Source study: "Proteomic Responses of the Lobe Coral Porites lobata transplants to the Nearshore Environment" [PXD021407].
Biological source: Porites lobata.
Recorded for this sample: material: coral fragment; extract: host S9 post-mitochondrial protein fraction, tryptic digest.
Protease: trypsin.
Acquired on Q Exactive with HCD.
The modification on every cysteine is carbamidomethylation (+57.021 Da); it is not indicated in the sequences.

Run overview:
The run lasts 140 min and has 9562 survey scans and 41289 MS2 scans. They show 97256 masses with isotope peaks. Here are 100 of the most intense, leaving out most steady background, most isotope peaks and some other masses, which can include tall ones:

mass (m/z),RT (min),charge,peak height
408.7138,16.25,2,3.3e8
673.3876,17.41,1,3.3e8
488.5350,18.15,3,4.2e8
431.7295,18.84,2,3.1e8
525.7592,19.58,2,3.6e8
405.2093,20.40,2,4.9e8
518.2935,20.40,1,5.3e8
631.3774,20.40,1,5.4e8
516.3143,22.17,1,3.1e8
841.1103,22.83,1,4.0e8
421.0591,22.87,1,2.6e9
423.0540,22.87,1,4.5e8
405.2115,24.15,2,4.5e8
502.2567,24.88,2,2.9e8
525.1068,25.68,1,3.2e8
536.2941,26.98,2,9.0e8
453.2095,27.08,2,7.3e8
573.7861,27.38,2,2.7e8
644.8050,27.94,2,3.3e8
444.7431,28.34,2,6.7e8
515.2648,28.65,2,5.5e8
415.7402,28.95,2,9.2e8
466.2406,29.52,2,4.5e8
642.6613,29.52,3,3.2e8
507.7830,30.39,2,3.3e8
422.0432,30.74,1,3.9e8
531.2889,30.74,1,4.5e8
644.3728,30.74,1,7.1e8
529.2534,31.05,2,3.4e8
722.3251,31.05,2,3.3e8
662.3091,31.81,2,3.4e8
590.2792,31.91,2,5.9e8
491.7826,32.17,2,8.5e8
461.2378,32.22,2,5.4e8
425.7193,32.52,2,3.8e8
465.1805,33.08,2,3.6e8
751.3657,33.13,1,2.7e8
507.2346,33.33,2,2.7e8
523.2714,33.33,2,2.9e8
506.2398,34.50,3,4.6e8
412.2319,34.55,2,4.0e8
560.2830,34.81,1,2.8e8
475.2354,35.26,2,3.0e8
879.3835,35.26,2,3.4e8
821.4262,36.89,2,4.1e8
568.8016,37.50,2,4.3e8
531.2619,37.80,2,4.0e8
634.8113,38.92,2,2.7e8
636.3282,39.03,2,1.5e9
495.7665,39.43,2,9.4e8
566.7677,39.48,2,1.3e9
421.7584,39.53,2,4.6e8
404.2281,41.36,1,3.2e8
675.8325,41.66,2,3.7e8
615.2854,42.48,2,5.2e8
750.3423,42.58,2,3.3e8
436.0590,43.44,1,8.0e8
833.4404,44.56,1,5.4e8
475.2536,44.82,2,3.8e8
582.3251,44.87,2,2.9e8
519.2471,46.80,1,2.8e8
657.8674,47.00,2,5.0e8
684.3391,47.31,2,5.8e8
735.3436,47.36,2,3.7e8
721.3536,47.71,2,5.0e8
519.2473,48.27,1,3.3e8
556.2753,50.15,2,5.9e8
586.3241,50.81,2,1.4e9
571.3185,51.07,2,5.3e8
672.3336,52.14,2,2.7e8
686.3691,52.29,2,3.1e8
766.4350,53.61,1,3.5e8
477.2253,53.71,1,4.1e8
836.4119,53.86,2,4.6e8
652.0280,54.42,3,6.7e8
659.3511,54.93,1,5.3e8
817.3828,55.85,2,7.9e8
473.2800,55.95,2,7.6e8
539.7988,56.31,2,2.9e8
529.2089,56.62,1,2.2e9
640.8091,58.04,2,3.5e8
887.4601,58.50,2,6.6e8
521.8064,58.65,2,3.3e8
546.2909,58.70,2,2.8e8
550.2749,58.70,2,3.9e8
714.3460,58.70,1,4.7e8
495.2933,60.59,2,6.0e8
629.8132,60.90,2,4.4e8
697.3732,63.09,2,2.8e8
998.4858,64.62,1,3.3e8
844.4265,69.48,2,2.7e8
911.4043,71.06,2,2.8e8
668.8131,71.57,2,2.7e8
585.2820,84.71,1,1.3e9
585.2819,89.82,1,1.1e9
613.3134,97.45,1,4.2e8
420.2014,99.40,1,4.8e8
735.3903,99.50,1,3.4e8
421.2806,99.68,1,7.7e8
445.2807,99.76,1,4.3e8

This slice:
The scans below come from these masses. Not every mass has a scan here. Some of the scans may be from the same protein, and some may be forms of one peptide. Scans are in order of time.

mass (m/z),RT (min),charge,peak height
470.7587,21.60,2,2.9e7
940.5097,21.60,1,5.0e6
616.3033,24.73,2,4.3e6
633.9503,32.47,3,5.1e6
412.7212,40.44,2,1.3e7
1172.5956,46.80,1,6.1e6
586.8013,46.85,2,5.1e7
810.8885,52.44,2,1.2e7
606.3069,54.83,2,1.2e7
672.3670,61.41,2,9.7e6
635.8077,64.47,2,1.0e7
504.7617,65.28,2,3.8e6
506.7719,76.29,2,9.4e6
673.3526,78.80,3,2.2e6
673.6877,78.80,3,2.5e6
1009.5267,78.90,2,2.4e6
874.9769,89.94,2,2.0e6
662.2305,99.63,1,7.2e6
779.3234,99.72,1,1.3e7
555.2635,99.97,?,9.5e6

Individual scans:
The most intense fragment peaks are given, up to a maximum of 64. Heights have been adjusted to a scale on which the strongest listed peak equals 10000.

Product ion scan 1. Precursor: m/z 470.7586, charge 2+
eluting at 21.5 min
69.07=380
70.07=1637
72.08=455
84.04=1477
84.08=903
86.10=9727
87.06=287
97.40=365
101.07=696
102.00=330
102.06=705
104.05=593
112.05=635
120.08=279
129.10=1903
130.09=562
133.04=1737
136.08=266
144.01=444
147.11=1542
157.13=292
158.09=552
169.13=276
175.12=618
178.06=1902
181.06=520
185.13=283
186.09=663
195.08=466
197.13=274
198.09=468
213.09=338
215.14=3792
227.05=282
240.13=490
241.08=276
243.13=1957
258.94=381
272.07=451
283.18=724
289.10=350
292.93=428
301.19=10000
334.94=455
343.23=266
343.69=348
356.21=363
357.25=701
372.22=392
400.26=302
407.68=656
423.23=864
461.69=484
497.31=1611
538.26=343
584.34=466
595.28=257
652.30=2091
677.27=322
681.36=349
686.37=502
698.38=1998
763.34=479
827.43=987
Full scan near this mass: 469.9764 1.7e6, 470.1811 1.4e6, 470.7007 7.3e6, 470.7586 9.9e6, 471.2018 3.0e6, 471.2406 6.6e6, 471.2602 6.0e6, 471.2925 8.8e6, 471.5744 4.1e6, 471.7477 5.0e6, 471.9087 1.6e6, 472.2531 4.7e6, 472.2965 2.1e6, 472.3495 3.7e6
Likeliest peptide: IENSPGPVK
Est. probability: 0.99
From: Uncharacterized protein (PLOB_00022093, A0ABN8NPR3)
Fragment annotation: 70.07 = P immonium; 72.08 = V immonium; 84.04 = E-H2O immonium; 84.08 = K-NH3 immonium; 86.10 = L/I immonium; 87.06 = N immonium; 102.06 = E immonium; 129.10 = y1-H2O; 130.09 = y1-NH3; 147.11 = y1; 215.14 = a2; 243.13 = b2; 343.23 = y3; 400.26 = y4; 497.31 = y5; 584.34 = y6; 681.36 = y7-NH3; 698.38 = y7; 827.43 = y8

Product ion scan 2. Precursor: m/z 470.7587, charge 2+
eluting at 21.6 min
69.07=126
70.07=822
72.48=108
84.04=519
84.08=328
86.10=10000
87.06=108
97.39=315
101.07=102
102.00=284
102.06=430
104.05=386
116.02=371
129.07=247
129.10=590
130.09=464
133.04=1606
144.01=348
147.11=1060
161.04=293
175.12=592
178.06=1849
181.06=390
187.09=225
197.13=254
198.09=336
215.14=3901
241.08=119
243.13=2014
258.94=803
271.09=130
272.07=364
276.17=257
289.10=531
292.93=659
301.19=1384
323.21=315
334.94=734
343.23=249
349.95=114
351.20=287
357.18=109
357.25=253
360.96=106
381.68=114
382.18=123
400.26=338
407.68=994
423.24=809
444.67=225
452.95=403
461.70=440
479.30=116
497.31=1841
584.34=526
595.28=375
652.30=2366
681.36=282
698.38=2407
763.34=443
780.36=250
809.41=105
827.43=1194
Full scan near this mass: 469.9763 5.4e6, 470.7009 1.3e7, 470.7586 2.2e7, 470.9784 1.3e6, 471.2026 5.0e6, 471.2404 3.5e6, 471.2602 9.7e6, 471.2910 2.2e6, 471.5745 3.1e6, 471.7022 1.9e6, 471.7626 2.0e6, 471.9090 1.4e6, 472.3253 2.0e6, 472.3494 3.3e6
Same precursor as scan 1 and at about the same time. Shared peaks include scan 1's b2, y1, y3, y4, y5, y6, y7 and y8.
Likeliest peptide: IENSPGPVK
Est. probability: 0.99
From: Uncharacterized protein (PLOB_00022093, A0ABN8NPR3)
Fragment annotation: 70.07 = P immonium; 84.04 = E-H2O immonium; 84.08 = K-NH3 immonium; 86.10 = L/I immonium; 87.06 = N immonium; 102.06 = E immonium; 129.10 = y1-H2O; 130.09 = y1-NH3; 147.11 = y1; 197.13 = internal PV; 215.14 = a2; 243.13 = b2; 343.23 = y3; 351.20 = internal PGPV; 357.18 = b3; 400.26 = y4; 497.31 = y5; 584.34 = y6; 681.36 = y7-NH3; 698.38 = y7; 809.41 = y8-H2O; 827.43 = y8

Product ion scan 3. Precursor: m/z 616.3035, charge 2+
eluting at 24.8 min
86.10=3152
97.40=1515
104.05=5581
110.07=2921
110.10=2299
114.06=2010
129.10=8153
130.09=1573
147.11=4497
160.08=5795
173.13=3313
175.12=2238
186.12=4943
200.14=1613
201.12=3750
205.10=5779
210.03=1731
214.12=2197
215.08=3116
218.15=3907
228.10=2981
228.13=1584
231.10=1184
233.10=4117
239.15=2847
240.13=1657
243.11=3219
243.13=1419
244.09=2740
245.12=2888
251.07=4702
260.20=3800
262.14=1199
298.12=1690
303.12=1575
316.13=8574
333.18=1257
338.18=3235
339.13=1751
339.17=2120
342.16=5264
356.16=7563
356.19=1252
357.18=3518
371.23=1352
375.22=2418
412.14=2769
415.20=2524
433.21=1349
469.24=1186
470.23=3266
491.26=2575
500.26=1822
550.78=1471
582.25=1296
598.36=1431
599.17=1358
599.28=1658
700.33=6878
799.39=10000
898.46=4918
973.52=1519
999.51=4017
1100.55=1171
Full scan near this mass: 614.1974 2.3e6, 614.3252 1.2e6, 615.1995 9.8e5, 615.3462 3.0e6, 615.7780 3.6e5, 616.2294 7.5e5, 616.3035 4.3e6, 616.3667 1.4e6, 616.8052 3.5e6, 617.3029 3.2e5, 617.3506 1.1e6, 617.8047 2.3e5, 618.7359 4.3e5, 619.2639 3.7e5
Likeliest peptide: MTTVVTEHDAK
Est. probability: 0.99
From: Tyrosine--tRNA ligase (PLOB_00045230, A0ABN8PRN0)
Fragment annotation: 104.05 = M immonium; 110.07 = H immonium; 129.10 = y1-H2O; 130.09 = y1-NH3; 147.11 = y1; 200.14 = y2-H2O; 201.12 = y2-NH3; 205.10 = a2; 215.08 = b2-H2O; 218.15 = y2; 231.10 = internal TE; 233.10 = b2; 316.13 = b3-H2O; 333.18 = y3; 342.16 = y6-NH3²⁺; 415.20 = b4-H2O; 433.21 = b4; 470.23 = y4; 491.26 = y9-H2O²⁺; 500.26 = y9²⁺; 550.78 = y10²⁺; 582.25 = y5-NH3; 599.28 = y5; 700.33 = y6; 799.39 = y7; 898.46 = y8; 999.51 = y9; 1100.55 = y10

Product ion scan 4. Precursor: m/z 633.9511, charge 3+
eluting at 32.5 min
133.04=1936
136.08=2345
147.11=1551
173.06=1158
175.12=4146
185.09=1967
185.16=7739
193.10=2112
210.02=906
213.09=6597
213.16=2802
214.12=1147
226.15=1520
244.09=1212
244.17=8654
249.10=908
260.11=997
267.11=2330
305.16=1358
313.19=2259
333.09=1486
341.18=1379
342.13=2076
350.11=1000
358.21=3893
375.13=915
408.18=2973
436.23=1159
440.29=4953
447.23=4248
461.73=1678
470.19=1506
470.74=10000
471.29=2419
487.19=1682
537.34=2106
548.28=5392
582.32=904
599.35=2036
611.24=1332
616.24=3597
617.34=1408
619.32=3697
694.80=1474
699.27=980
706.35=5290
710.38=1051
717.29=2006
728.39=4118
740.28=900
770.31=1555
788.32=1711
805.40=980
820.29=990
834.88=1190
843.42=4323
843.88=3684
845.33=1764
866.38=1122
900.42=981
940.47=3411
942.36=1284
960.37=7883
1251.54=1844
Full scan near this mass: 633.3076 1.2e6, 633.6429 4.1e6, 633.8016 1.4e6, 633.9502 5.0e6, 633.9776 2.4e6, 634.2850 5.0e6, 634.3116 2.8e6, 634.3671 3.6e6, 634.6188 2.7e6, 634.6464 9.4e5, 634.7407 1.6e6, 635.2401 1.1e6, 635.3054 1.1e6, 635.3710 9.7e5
Likeliest peptide: GYEHETAGDPDEQLNPK
Est. probability: 0.99
From: Tyrosine--tRNA ligase (PLOB_00045230, A0ABN8PRN0)
Fragment annotation: 136.08 = Y immonium; 147.11 = y1; 173.06 = internal GD; 185.09 = internal DP-CO; 193.10 = a2; 213.09 = internal DP; 226.15 = y2-H2O; 244.09 = internal AGD; 244.17 = y2; 249.10 = internal EH-H2O; 267.11 = internal EH; 341.18 = y3-NH3; 342.13 = internal PDE; 358.21 = y3; 461.73 = y8-H2O²⁺; 470.19 = internal PDEQ; 470.74 = y8²⁺; 471.29 = y4; 487.19 = b4; 582.32 = y5-NH3; 599.35 = y5; 616.24 = b5; 699.27 = b6-H2O; 710.38 = y6-H2O; 717.29 = b6; 728.39 = y6; 770.31 = b7-H2O; 788.32 = b7; 843.42 = y7; 845.33 = b8; 940.47 = y8; 942.36 = b9-H2O; 960.37 = b9

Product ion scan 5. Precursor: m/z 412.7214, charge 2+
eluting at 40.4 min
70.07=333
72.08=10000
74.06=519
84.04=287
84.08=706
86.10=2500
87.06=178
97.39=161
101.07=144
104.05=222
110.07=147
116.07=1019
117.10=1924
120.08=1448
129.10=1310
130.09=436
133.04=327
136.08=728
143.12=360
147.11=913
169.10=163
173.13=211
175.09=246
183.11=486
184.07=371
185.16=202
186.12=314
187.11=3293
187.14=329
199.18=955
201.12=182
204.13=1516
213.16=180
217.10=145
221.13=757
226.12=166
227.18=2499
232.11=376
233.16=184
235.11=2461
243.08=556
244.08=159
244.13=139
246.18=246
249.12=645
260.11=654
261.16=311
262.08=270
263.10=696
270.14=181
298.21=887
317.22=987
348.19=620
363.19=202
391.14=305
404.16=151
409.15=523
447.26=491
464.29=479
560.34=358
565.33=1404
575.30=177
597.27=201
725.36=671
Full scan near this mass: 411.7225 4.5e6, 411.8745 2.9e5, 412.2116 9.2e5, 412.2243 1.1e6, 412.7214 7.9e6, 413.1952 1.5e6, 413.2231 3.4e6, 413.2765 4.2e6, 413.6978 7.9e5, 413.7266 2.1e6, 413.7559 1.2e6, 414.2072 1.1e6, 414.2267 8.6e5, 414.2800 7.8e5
Likeliest peptide: VCTFLGK
Est. probability: 0.50
Not ruled out: VCTFIGK [0.50]
I/L variants: identical fragment masses.
From: Uncharacterized protein (PLOB_00022093, A0ABN8NPR3)
Fragment annotation, assuming the first: 72.08 = V immonium; 74.06 = T immonium; 84.08 = K-NH3 immonium; 86.10 = L/I immonium; 120.08 = F immonium; 129.10 = y1-H2O; 130.09 = y1-NH3; 133.04 = C(cam) immonium; 147.11 = y1; 186.12 = y2-H2O; 187.11 = y2-NH3; 204.13 = y2; 221.13 = internal TF-CO; 232.11 = a2; 244.08 = internal CT-H2O; 249.12 = internal TF; 260.11 = b2; 262.08 = internal CT; 317.22 = y3; 363.19 = y6²⁺; 391.14 = internal CTF-H2O; 409.15 = internal CTF; 447.26 = y4-NH3; 464.29 = y4; 565.33 = y5; 725.36 = y6

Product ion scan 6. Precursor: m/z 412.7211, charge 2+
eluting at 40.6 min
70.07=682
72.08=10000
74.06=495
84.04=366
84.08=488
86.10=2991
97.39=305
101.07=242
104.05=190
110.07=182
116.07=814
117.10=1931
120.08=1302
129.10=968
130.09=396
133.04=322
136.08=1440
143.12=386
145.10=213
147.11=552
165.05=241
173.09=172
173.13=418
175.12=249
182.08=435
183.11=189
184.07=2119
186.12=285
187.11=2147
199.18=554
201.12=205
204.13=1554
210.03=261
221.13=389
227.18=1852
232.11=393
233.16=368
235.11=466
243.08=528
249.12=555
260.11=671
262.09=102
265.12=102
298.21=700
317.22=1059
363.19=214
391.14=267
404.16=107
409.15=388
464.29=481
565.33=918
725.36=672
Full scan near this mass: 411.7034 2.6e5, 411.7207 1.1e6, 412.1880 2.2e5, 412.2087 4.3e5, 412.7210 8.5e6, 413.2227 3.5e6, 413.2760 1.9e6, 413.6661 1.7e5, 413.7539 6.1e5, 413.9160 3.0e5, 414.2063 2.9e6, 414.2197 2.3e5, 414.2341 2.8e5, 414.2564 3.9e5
Likeliest peptide: VCTFLGK
Est. probability: 0.50
Not ruled out: VCTFIGK [0.50]
I/L variants: identical fragment masses.
From: Uncharacterized protein (PLOB_00022093, A0ABN8NPR3)
Fragment annotation, assuming the first: 72.08 = V immonium; 74.06 = T immonium; 84.08 = K-NH3 immonium; 86.10 = L/I immonium; 120.08 = F immonium; 129.10 = y1-H2O; 130.09 = y1-NH3; 133.04 = C(cam) immonium; 147.11 = y1; 186.12 = y2-H2O; 187.11 = y2-NH3; 204.13 = y2; 221.13 = internal TF-CO; 232.11 = a2; 249.12 = internal TF; 260.11 = b2; 262.09 = internal CT; 317.22 = y3; 363.19 = y6²⁺; 391.14 = internal CTF-H2O; 409.15 = internal CTF; 464.29 = y4; 565.33 = y5; 725.36 = y6

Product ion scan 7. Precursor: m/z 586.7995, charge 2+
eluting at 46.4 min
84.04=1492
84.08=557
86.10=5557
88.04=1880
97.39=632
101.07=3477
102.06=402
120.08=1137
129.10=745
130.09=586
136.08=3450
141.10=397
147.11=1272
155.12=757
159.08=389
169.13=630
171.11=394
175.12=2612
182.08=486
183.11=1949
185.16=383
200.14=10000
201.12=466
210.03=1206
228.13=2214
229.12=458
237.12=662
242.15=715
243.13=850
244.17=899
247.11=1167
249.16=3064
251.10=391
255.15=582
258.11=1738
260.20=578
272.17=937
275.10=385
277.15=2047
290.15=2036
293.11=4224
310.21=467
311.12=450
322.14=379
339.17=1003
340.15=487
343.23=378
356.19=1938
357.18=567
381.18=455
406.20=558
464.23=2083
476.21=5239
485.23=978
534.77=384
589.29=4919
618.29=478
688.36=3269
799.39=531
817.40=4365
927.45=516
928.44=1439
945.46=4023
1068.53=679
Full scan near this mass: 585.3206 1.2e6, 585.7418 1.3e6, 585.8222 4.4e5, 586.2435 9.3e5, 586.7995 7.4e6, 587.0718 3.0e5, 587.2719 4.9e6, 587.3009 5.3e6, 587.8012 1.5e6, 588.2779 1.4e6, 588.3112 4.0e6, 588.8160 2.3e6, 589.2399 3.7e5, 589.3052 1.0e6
Likeliest peptide: NLQEVIGEDR
Est. probability: 0.99
From: Tyrosine--tRNA ligase (PLOB_00045230, A0ABN8PRN0)
Fragment annotation: 84.04 = E-H2O immonium; 86.10 = L/I immonium; 88.04 = D immonium; 101.07 = Q immonium; 102.06 = E immonium; 171.11 = internal IG; 175.12 = y1; 200.14 = a2; 201.12 = internal EV-CO; 228.13 = b2; 229.12 = internal EV; 242.15 = internal LQ; 258.11 = internal QE; 290.15 = y2; 339.17 = b3-NH3; 356.19 = b3; 357.18 = internal QEV; 464.23 = y8-H2O²⁺; 476.21 = y4; 485.23 = b4; 589.29 = y5; 688.36 = y6; 799.39 = y7-H2O; 817.40 = y7; 927.45 = y8-H2O; 928.44 = y8-NH3; 945.46 = y8

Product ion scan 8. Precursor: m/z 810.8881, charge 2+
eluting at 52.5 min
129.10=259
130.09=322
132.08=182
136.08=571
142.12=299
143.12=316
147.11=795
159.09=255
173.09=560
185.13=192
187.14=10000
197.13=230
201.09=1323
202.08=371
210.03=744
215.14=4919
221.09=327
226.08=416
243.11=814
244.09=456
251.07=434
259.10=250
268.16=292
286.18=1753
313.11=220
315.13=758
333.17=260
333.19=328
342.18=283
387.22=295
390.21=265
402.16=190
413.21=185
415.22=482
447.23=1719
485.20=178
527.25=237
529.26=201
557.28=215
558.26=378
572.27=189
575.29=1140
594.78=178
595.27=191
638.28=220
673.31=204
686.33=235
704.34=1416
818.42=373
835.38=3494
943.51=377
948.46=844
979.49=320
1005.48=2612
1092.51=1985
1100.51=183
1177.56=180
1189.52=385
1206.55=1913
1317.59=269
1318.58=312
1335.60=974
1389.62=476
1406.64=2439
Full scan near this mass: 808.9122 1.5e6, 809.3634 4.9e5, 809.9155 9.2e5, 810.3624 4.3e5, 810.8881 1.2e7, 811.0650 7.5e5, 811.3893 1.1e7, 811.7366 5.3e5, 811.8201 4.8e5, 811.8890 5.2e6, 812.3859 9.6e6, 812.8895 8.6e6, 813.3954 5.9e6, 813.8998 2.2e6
Likeliest peptide: TIAENSGIMEQGGWK
Est. probability: 0.99
From: Uncharacterized protein (PLOB_00022093, A0ABN8NPR3)
Fragment annotation: 129.10 = y1-H2O; 130.09 = y1-NH3; 147.11 = y1; 159.09 = W immonium; 173.09 = internal AE-CO; 185.13 = internal IA; 187.14 = a2; 197.13 = b2-H2O; 201.09 = internal AE; 202.08 = internal NS; 215.14 = b2; 226.08 = internal EN-H2O; 243.11 = internal QGG; 244.09 = internal EN; 259.10 = internal NSG; 268.16 = b3-H2O; 286.18 = b3; 315.13 = internal AEN; 333.19 = y2; 387.22 = a4; 390.21 = y3; 402.16 = internal AENS; 415.22 = b4; 447.23 = y4; 529.26 = b5; 558.26 = y5-NH3; 575.29 = y5; 594.78 = y11-H2O²⁺; 595.27 = y11-NH3²⁺; 673.31 = b7; 686.33 = y6-H2O; 704.34 = y6; 835.38 = y7; 948.46 = y8; 1005.48 = y9; 1092.51 = y10; 1189.52 = y11-NH3; 1206.55 = y11; 1317.59 = y12-H2O; 1318.58 = y12-NH3; 1335.60 = y12; 1389.62 = y13-NH3; 1406.64 = y13

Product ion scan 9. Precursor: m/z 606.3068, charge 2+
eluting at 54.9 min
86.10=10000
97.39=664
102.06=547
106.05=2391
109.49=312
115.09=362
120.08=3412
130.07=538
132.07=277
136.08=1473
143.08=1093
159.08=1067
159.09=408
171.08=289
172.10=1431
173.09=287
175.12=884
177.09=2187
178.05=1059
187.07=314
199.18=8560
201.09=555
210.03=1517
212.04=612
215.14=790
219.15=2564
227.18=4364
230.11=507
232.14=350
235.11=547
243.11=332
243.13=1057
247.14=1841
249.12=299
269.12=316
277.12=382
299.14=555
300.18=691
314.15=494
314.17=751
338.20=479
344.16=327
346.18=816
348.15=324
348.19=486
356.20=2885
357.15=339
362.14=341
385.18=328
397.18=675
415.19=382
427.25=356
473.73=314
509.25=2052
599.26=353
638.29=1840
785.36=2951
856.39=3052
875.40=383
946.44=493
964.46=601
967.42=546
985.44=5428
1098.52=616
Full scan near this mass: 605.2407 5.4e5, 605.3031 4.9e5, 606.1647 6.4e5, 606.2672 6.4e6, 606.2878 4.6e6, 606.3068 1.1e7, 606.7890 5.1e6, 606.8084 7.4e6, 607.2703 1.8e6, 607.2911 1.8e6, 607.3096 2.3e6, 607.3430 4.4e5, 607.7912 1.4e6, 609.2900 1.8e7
Likeliest peptide: ILEAFEYNGR
Est. probability: 0.99
From: Uncharacterized protein (PLOB_00022093, A0ABN8NPR3)
Fragment annotation: 86.10 = L/I immonium; 102.06 = E immonium; 120.08 = F immonium; 136.08 = Y immonium; 173.09 = internal EA-CO; 175.12 = y1; 199.18 = a2; 201.09 = internal EA; 215.14 = internal LE-CO; 227.18 = b2; 232.14 = y2; 243.13 = internal LE; 249.12 = internal FE-CO; 277.12 = internal FE; 314.17 = internal LEA; 346.18 = y3; 348.15 = internal EAF; 427.25 = b4; 509.25 = y4; 638.29 = y5; 785.36 = y6; 856.39 = y7; 967.42 = y8-H2O; 985.44 = y8; 1098.52 = y9

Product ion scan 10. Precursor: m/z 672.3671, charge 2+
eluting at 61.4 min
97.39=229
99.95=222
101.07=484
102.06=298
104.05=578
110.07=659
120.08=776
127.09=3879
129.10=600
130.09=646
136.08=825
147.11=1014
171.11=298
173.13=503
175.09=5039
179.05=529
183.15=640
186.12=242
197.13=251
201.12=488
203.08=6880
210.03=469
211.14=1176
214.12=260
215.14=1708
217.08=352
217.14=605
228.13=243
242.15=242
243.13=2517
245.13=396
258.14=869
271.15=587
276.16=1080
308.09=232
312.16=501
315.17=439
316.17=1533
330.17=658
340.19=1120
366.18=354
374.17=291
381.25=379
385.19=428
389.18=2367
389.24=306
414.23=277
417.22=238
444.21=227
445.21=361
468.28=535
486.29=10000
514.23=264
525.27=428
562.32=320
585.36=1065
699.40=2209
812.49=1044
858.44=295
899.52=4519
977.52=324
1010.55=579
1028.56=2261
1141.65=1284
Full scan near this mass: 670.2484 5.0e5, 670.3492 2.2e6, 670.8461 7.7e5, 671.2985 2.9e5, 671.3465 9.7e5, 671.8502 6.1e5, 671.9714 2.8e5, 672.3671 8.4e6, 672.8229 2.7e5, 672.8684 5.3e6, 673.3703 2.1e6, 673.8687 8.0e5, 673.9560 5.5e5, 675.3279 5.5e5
Likeliest peptide: AMLESINVPLEK
Est. probability: 0.99
From: Tyrosine--tRNA ligase (PLOB_00045230, A0ABN8PRN0)
Fragment annotation: 102.06 = E immonium; 104.05 = M immonium; 129.10 = y1-H2O; 130.09 = y1-NH3; 147.11 = y1; 173.13 = internal SI-CO; 175.09 = a2; 183.15 = internal PL-CO; 186.12 = internal NV-CO; 197.13 = internal VP; 201.12 = internal SI; 203.08 = b2; 211.14 = internal PL; 214.12 = internal NV; 215.14 = internal LE-CO; 217.08 = internal ES; 217.14 = internal ML-CO; 228.13 = internal IN; 243.13 = internal LE; 245.13 = internal ML; 258.14 = y2-H2O; 276.16 = y2; 312.16 = internal LES-H2O; 315.17 = internal SIN; 316.17 = b3; 330.17 = internal LES; 340.19 = internal PLE; 374.17 = internal MLE; 389.24 = y3; 414.23 = internal SINV; 417.22 = a4; 444.21 = internal ESIN; 445.21 = b4; 468.28 = y4-H2O; 486.29 = y4; 514.23 = b5-H2O; 562.32 = y10-H2O²⁺; 585.36 = y5; 699.40 = y6; 812.49 = y7; 858.44 = b8; 899.52 = y8; 1010.55 = y9-H2O; 1028.56 = y9; 1141.65 = y10

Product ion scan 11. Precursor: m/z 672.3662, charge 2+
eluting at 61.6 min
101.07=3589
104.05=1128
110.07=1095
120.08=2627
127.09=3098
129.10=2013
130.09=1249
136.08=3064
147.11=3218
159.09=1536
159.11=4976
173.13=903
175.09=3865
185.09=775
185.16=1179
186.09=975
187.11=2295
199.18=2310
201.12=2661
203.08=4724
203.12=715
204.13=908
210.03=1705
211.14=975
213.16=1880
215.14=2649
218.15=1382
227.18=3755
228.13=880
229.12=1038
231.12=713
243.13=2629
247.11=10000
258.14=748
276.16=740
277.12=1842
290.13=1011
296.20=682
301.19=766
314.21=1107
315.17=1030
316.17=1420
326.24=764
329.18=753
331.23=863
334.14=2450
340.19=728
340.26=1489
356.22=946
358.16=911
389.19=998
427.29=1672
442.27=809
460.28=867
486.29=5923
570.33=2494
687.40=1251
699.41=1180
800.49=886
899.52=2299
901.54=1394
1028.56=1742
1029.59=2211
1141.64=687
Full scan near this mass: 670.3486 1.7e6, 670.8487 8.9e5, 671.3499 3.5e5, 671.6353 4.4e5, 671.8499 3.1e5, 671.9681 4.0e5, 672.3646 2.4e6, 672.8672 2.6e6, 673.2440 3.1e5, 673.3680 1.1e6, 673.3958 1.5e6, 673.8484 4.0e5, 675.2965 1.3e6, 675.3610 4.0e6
Same precursor as scan 10 and at about the same time. The peaks in common include that scan's b3, y1, y2, y4, y6, y8, y9 and y10.
Likeliest peptide: AMLESINVPLEK
Est. probability: 0.99
From: Tyrosine--tRNA ligase (PLOB_00045230, A0ABN8PRN0)
Fragment annotation: 104.05 = M immonium; 129.10 = y1-H2O; 130.09 = y1-NH3; 147.11 = y1; 175.09 = a2; 203.08 = b2; 258.14 = y2-H2O; 276.16 = y2; 316.17 = b3; 340.19 = internal PLE; 486.29 = y4; 699.41 = y6; 899.52 = y8; 1028.56 = y9; 1141.64 = y10
Further peaks fit a co-eluting peptide: SVQGATLENILAK, charge 2, m/z 672.38; its peaks: 187.11 = b2; 218.15 = y2; 315.17 = b3; 331.23 = y3; 687.40 = y6; 800.49 = y7; 901.54 = y8; 1029.59 = y10

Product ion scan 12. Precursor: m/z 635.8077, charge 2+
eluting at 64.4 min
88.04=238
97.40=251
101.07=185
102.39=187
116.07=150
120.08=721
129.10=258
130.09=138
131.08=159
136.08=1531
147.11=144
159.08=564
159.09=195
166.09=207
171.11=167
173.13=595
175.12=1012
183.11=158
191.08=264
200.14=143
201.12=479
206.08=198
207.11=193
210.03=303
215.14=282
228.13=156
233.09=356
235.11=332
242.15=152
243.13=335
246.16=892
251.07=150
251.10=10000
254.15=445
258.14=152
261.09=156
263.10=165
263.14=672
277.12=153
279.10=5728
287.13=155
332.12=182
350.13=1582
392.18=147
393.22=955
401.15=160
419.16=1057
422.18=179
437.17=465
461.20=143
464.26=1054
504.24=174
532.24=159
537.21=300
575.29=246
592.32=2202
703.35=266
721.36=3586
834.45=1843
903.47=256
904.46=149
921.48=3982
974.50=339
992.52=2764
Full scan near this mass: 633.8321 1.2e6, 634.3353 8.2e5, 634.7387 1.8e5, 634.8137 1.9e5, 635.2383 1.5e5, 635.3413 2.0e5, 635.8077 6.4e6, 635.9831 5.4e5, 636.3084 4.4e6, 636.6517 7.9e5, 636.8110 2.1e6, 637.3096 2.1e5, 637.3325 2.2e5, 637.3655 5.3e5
Likeliest peptide: DYASLEQAFAR
Est. probability: 0.99
From: Tyrosine--tRNA ligase (PLOB_00045230, A0ABN8PRN0)
Fragment annotation: 88.04 = a1; 101.07 = Q immonium; 120.08 = F immonium; 131.08 = internal AS-CO; 136.08 = Y immonium; 159.08 = internal AS; 173.13 = internal SL-CO; 175.12 = y1; 183.11 = internal SL-H2O; 201.12 = internal SL; 207.11 = internal YA-CO; 215.14 = internal LE-CO; 235.11 = internal YA; 243.13 = internal LE; 246.16 = y2; 251.10 = a2; 261.09 = b2-H2O; 279.10 = b2; 332.12 = b3-H2O; 350.13 = b3; 393.22 = y3; 419.16 = b4-H2O; 437.17 = b4; 464.26 = y4; 532.24 = b5-H2O; 575.29 = y5-NH3; 592.32 = y5; 703.35 = y6-H2O; 721.36 = y6; 834.45 = y7; 903.47 = y8-H2O; 904.46 = y8-NH3; 921.48 = y8; 974.50 = y9-H2O; 992.52 = y9

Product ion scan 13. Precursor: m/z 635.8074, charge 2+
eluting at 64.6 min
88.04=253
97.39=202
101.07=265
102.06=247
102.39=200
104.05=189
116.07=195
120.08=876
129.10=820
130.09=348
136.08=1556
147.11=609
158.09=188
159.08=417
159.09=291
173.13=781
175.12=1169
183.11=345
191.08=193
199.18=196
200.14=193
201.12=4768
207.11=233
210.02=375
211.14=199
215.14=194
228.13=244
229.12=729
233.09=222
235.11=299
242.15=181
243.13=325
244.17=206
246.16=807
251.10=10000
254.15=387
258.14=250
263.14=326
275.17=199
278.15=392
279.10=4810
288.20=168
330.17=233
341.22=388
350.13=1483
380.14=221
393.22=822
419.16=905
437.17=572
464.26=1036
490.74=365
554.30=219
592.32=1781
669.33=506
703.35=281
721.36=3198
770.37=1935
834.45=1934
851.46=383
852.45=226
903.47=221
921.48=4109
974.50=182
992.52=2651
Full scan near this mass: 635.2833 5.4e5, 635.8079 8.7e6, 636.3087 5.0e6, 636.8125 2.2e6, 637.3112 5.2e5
Same precursor as scan 12 and at about the same time. Recurring here: that scan's y2, y3, y4, y5, y6, y7, y8 and y9.
Likeliest peptide: DYASLEQAFAR
Est. probability: 0.99
From: Tyrosine--tRNA ligase (PLOB_00045230, A0ABN8PRN0)
Fragment annotation: 88.04 = a1; 101.07 = Q immonium; 102.06 = E immonium; 120.08 = F immonium; 136.08 = Y immonium; 158.09 = y1-NH3; 159.08 = internal AS; 173.13 = internal SL-CO; 175.12 = y1; 183.11 = internal SL-H2O; 201.12 = internal SL; 207.11 = internal YA-CO; 215.14 = internal LE-CO; 235.11 = internal YA; 243.13 = internal LE; 246.16 = y2; 251.10 = a2; 279.10 = b2; 330.17 = internal SLE; 350.13 = b3; 393.22 = y3; 419.16 = b4-H2O; 437.17 = b4; 464.26 = y4; 592.32 = y5; 703.35 = y6-H2O; 721.36 = y6; 834.45 = y7; 903.47 = y8-H2O; 921.48 = y8; 974.50 = y9-H2O; 992.52 = y9

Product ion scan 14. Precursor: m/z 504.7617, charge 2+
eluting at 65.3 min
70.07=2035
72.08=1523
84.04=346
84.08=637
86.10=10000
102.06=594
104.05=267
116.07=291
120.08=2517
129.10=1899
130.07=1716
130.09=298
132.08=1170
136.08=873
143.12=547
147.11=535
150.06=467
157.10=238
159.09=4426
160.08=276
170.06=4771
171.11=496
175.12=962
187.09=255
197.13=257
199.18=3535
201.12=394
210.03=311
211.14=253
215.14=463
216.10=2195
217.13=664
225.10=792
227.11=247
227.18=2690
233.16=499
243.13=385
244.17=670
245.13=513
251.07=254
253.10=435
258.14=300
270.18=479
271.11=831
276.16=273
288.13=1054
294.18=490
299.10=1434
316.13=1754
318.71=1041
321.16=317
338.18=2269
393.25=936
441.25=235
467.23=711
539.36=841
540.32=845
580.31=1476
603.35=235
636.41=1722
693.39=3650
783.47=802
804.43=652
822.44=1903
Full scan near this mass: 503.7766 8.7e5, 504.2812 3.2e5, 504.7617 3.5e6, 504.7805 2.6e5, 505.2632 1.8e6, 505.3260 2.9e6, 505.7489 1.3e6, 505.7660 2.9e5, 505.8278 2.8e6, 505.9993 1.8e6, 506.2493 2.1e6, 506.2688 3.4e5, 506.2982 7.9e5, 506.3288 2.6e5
Likeliest peptide: WELLEYR
Est. probability: 0.99
From: Tyrosine--tRNA ligase (PLOB_00045230, A0ABN8PRN0)
Fragment annotation: 84.04 = E-H2O immonium; 86.10 = L/I immonium; 102.06 = E immonium; 136.08 = Y immonium; 159.09 = W immonium; 175.12 = y1; 288.13 = a2; 316.13 = b2; 321.16 = y2-NH3; 338.18 = y2; 467.23 = y3; 580.31 = y4; 693.39 = y5; 804.43 = y6-H2O; 822.44 = y6

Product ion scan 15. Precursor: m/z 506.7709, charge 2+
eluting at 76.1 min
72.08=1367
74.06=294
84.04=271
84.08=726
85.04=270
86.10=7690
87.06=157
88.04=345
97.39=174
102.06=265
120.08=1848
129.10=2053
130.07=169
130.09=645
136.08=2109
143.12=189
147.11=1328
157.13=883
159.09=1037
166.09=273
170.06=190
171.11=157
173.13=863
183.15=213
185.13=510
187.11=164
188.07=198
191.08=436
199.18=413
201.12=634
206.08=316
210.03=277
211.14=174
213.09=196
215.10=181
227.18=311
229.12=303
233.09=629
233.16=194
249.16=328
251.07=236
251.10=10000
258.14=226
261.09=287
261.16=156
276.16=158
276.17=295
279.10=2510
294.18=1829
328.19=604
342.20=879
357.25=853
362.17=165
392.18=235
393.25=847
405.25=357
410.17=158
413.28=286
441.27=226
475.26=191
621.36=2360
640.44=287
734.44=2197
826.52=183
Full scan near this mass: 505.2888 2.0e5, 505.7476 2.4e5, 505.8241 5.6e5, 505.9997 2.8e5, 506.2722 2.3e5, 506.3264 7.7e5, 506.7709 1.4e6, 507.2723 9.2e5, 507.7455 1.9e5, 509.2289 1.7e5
Likeliest peptide: DYILDVFK
Est. probability: 0.95
From: Tyrosine--tRNA ligase (PLOB_00045230, A0ABN8PRN0)
Fragment annotation: 72.08 = V immonium; 84.08 = K-NH3 immonium; 86.10 = L/I immonium; 88.04 = a1; 120.08 = F immonium; 129.10 = y1-H2O; 130.09 = y1-NH3; 136.08 = Y immonium; 147.11 = y1; 187.11 = internal DV-CO; 199.18 = internal IL-CO; 201.12 = internal LD-CO; 215.10 = internal DV; 227.18 = internal IL; 229.12 = internal LD; 251.10 = a2; 261.09 = b2-H2O; 276.17 = y2-H2O; 279.10 = b2; 294.18 = y2; 328.19 = internal LDV; 342.20 = internal ILD; 362.17 = internal DVF; 392.18 = b3; 393.25 = y3; 441.27 = internal ILDV; 475.26 = internal LDVF; 621.36 = y5; 734.44 = y6

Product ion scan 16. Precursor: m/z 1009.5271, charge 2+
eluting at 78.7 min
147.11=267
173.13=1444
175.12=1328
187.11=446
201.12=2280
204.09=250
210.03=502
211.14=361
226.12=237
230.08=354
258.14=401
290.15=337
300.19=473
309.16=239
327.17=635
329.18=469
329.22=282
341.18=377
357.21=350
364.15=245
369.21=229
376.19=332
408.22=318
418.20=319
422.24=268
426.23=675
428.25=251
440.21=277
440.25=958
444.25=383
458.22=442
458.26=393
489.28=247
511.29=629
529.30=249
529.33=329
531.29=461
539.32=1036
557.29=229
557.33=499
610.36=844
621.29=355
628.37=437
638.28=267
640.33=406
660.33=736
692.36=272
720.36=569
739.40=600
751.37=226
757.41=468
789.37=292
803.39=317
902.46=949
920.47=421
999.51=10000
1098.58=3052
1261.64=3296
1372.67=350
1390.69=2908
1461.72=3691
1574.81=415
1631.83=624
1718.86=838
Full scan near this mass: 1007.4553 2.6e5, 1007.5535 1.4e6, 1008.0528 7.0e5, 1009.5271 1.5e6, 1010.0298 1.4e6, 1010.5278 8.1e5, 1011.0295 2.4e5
Likeliest peptide: TVVSGLAEYVPLEELQDR
Est. probability: 0.99
From: Tyrosine--tRNA ligase (PLOB_00045230, A0ABN8PRN0)
Fragment annotation: 173.13 = a2; 175.12 = y1; 187.11 = internal VS; 201.12 = b2; 211.14 = internal PL; 258.14 = internal SGL; 290.15 = y2; 300.19 = b3; 329.18 = internal SGLA; 357.21 = internal VSGL; 364.15 = internal AEY; 369.21 = b4-H2O; 418.20 = y3; 426.23 = b5-H2O; 444.25 = b5; 529.33 = a6; 531.29 = y4; 539.32 = b6-H2O; 557.33 = b6; 610.36 = b7-H2O; 628.37 = b7; 660.33 = y5; 739.40 = b8-H2O; 757.41 = b8; 789.37 = y6; 902.46 = y7; 920.47 = b9; 999.51 = y8; 1098.58 = y9; 1261.64 = y10; 1372.67 = y11-H2O; 1390.69 = y11; 1461.72 = y12; 1574.81 = y13; 1631.83 = y14; 1718.86 = y15

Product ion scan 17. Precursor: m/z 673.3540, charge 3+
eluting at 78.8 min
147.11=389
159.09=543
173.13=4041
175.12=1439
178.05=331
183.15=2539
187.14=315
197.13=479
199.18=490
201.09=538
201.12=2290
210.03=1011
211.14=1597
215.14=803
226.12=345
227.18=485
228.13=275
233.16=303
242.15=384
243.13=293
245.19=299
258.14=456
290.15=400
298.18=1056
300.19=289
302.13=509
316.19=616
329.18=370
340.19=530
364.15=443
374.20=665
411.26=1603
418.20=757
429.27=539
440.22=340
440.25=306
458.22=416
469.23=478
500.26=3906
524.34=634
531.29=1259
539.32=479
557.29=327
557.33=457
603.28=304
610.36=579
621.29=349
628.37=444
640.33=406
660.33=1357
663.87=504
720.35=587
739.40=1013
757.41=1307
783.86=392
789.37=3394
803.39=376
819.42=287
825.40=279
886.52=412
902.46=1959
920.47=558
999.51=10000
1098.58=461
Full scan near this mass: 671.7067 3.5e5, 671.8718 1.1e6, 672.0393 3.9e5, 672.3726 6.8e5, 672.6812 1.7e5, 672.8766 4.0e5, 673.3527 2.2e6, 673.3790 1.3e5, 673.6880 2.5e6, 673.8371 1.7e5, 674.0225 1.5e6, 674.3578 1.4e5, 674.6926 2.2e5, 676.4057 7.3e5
The same neutral mass as scan 16, at another charge and at about the same time. Recurring here: scan 16's y2, y3, y4, y5, y6, y7, y8 and y9.
Likeliest peptide: TVVSGLAEYVPLEELQDR
Est. probability: 0.99
From: Tyrosine--tRNA ligase (PLOB_00045230, A0ABN8PRN0)
Fragment annotation: 173.13 = a2; 175.12 = y1; 183.15 = internal PL-CO; 197.13 = internal VP; 201.09 = internal AE; 201.12 = b2; 211.14 = internal PL; 215.14 = internal LE-CO; 242.15 = internal LQ; 243.13 = internal LE; 258.14 = internal SGL; 290.15 = y2; 300.19 = b3; 329.18 = internal SGLA; 340.19 = internal PLE; 364.15 = internal AEY; 418.20 = y3; 469.23 = internal PLEE; 500.26 = y8²⁺; 531.29 = y4; 539.32 = b6-H2O; 557.33 = b6; 610.36 = b7-H2O; 628.37 = b7; 660.33 = y5; 739.40 = b8-H2O; 757.41 = b8; 789.37 = y6; 902.46 = y7; 920.47 = b9; 999.51 = y8; 1098.58 = y9

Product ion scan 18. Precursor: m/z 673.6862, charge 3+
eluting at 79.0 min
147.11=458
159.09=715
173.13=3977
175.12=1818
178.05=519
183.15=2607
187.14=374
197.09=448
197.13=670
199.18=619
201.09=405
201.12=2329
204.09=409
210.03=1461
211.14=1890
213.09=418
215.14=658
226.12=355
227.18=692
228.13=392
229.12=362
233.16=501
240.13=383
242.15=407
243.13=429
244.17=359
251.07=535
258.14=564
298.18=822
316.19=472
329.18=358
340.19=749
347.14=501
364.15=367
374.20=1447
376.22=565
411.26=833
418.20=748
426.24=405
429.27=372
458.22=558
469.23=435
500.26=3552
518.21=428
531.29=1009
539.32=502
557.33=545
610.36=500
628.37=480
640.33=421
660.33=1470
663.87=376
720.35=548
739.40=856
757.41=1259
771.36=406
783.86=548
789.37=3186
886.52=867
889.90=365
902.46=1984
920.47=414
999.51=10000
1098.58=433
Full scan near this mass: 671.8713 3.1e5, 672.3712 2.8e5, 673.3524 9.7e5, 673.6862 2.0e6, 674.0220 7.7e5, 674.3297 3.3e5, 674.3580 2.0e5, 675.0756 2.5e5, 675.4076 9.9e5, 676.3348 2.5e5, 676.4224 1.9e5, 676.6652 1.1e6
Likeliest peptide: TVVSGLAEYVPLEELQDR with an M+1 precursor
Est. probability: 0.99
From: Tyrosine--tRNA ligase (PLOB_00045230, A0ABN8PRN0)
Fragment annotation: 173.13 = a2; 175.12 = y1; 183.15 = internal PL-CO; 197.13 = internal VP; 201.09 = internal AE; 201.12 = b2; 211.14 = internal PL; 215.14 = internal LE-CO; 240.13 = internal SGL-H2O; 242.15 = internal LQ; 243.13 = internal LE; 258.14 = internal SGL; 329.18 = internal SGLA; 340.19 = internal PLE; 364.15 = internal AEY; 418.20 = y3; 426.24 = b5-H2O; 469.23 = internal PLEE; 500.26 = y8²⁺; 531.29 = y4; 539.32 = b6-H2O; 557.33 = b6; 610.36 = b7-H2O; 628.37 = b7; 660.33 = y5; 739.40 = b8-H2O; 757.41 = b8; 771.36 = y6-H2O; 789.37 = y6; 902.46 = y7; 920.47 = b9; 999.51 = y8; 1098.58 = y9

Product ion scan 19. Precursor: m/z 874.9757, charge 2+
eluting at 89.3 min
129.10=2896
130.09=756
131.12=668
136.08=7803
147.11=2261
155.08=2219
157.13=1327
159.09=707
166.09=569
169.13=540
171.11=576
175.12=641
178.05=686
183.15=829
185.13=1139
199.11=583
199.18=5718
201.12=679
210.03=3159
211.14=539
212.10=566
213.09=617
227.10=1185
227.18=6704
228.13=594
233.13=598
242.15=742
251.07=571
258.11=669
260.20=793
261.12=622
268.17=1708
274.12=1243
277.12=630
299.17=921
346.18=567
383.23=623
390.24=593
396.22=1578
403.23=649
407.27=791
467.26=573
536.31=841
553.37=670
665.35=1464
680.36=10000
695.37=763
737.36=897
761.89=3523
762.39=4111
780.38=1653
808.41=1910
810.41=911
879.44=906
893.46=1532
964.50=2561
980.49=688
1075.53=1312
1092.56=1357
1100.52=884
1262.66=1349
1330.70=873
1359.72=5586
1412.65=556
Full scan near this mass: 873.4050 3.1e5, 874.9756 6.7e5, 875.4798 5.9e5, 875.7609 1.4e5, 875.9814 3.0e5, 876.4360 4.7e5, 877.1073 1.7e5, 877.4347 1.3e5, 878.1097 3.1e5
Likeliest peptide: LLYPGLQALDEEFLK
Est. probability: 0.99
From: Tyrosine--tRNA ligase (PLOB_00045230, A0ABN8PRN0)
Fragment annotation: 129.10 = y1-H2O; 130.09 = y1-NH3; 136.08 = Y immonium; 147.11 = y1; 155.08 = internal PG; 157.13 = internal AL-CO; 171.11 = internal GL; 185.13 = internal AL; 199.18 = a2; 227.18 = b2; 233.13 = internal YP-CO; 242.15 = internal LQ; 260.20 = y2; 261.12 = internal YP; 268.17 = internal PGL; 277.12 = internal EF; 299.17 = internal GLQ; 390.24 = b3; 396.22 = internal PGLQ; 407.27 = y3; 467.26 = internal PGLQA; 536.31 = y4; 665.35 = y5; 680.36 = y12²⁺; 761.89 = y13²⁺; 762.39 = y13²⁺ isotope; 780.38 = y6; 893.46 = y7; 964.50 = y8; 1075.53 = y9-NH3; 1092.56 = y9; 1262.66 = y11; 1359.72 = y12

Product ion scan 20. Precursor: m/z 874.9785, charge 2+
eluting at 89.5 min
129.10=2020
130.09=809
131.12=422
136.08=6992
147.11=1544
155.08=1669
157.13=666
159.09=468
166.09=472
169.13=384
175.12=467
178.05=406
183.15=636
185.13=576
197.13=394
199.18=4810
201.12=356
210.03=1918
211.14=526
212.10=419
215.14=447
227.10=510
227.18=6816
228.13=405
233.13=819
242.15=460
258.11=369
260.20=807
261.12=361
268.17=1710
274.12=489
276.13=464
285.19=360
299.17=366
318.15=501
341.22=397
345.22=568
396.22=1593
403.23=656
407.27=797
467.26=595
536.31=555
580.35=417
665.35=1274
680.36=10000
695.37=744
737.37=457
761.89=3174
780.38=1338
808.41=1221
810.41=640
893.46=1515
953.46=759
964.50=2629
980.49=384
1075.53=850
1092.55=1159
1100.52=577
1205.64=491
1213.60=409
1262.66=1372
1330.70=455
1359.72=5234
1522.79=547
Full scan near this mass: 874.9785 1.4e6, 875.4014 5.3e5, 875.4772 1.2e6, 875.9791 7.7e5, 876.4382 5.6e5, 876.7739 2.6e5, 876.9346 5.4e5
The same precursor as scan 19 and at about the same time. Recurring here: scan 19's y6, y7, y8, y9, y11, y12, y12²⁺ and y13²⁺.
Likeliest peptide: LLYPGLQALDEEFLK
Est. probability: 0.99
From: Tyrosine--tRNA ligase (PLOB_00045230, A0ABN8PRN0)
Fragment annotation: 129.10 = y1-H2O; 130.09 = y1-NH3; 136.08 = Y immonium; 147.11 = y1; 155.08 = internal PG; 157.13 = internal AL-CO; 185.13 = internal AL; 199.18 = a2; 227.18 = b2; 233.13 = internal YP-CO; 242.15 = internal LQ; 260.20 = y2; 261.12 = internal YP; 268.17 = internal PGL; 299.17 = internal GLQ; 318.15 = internal YPG; 396.22 = internal PGLQ; 407.27 = y3; 467.26 = internal PGLQA; 536.31 = y4; 580.35 = internal PGLQAL; 665.35 = y5; 680.36 = y12²⁺; 761.89 = y13²⁺; 780.38 = y6; 893.46 = y7; 964.50 = y8; 1075.53 = y9-NH3; 1092.55 = y9; 1205.64 = y10; 1262.66 = y11; 1359.72 = y12; 1522.79 = y13

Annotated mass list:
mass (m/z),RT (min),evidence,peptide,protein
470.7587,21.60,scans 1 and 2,IENSPGPVK,Uncharacterized protein (A0ABN8NPR3)
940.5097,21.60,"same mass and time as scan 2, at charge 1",IENSPGPVK,Uncharacterized protein (A0ABN8NPR3)
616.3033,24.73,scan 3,MTTVVTEHDAK,Tyrosine--tRNA ligase (A0ABN8PRN0)
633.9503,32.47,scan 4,GYEHETAGDPDEQLNPK,Tyrosine--tRNA ligase (A0ABN8PRN0)
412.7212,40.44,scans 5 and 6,VCTFLGK (I or L uncertain),Uncharacterized protein (A0ABN8NPR3)
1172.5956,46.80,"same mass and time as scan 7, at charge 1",NLQEVIGEDR,Tyrosine--tRNA ligase (A0ABN8PRN0)
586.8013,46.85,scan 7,NLQEVIGEDR,Tyrosine--tRNA ligase (A0ABN8PRN0)
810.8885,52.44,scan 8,TIAENSGIMEQGGWK,Uncharacterized protein (A0ABN8NPR3)
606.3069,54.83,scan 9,ILEAFEYNGR,Uncharacterized protein (A0ABN8NPR3)
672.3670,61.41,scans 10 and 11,AMLESINVPLEK,Tyrosine--tRNA ligase (A0ABN8PRN0)
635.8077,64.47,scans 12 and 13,DYASLEQAFAR,Tyrosine--tRNA ligase (A0ABN8PRN0)
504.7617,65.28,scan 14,WELLEYR,Tyrosine--tRNA ligase (A0ABN8PRN0)
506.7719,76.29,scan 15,DYILDVFK,Tyrosine--tRNA ligase (A0ABN8PRN0)
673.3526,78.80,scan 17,TVVSGLAEYVPLEELQDR,Tyrosine--tRNA ligase (A0ABN8PRN0)
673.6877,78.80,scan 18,TVVSGLAEYVPLEELQDR with an M+1 precursor,Tyrosine--tRNA ligase (A0ABN8PRN0)
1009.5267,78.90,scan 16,TVVSGLAEYVPLEELQDR,Tyrosine--tRNA ligase (A0ABN8PRN0)
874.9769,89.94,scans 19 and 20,LLYPGLQALDEEFLK,Tyrosine--tRNA ligase (A0ABN8PRN0)
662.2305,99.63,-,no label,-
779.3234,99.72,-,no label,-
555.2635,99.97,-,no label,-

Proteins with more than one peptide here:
- Scans 1, 2, 5, 6, 8 and 9: 4 peptides of Uncharacterized protein (PLOB_00022093, A0ABN8NPR3). These scans cover residues 71-77, 86-94, 127-141 and 198-207 of its 221 residues.
- Scans 3, 4, 7, 10, 11, 12, 13, 14, 15, 16, 17, 18, 19 and 20: 9 peptides of Tyrosine--tRNA ligase (PLOB_00045230, A0ABN8PRN0). These scans cover residues 61-70, 131-137, 147-158, 172-190, 208-222, 340-350, 449-466 and 521-537 of its 580 residues.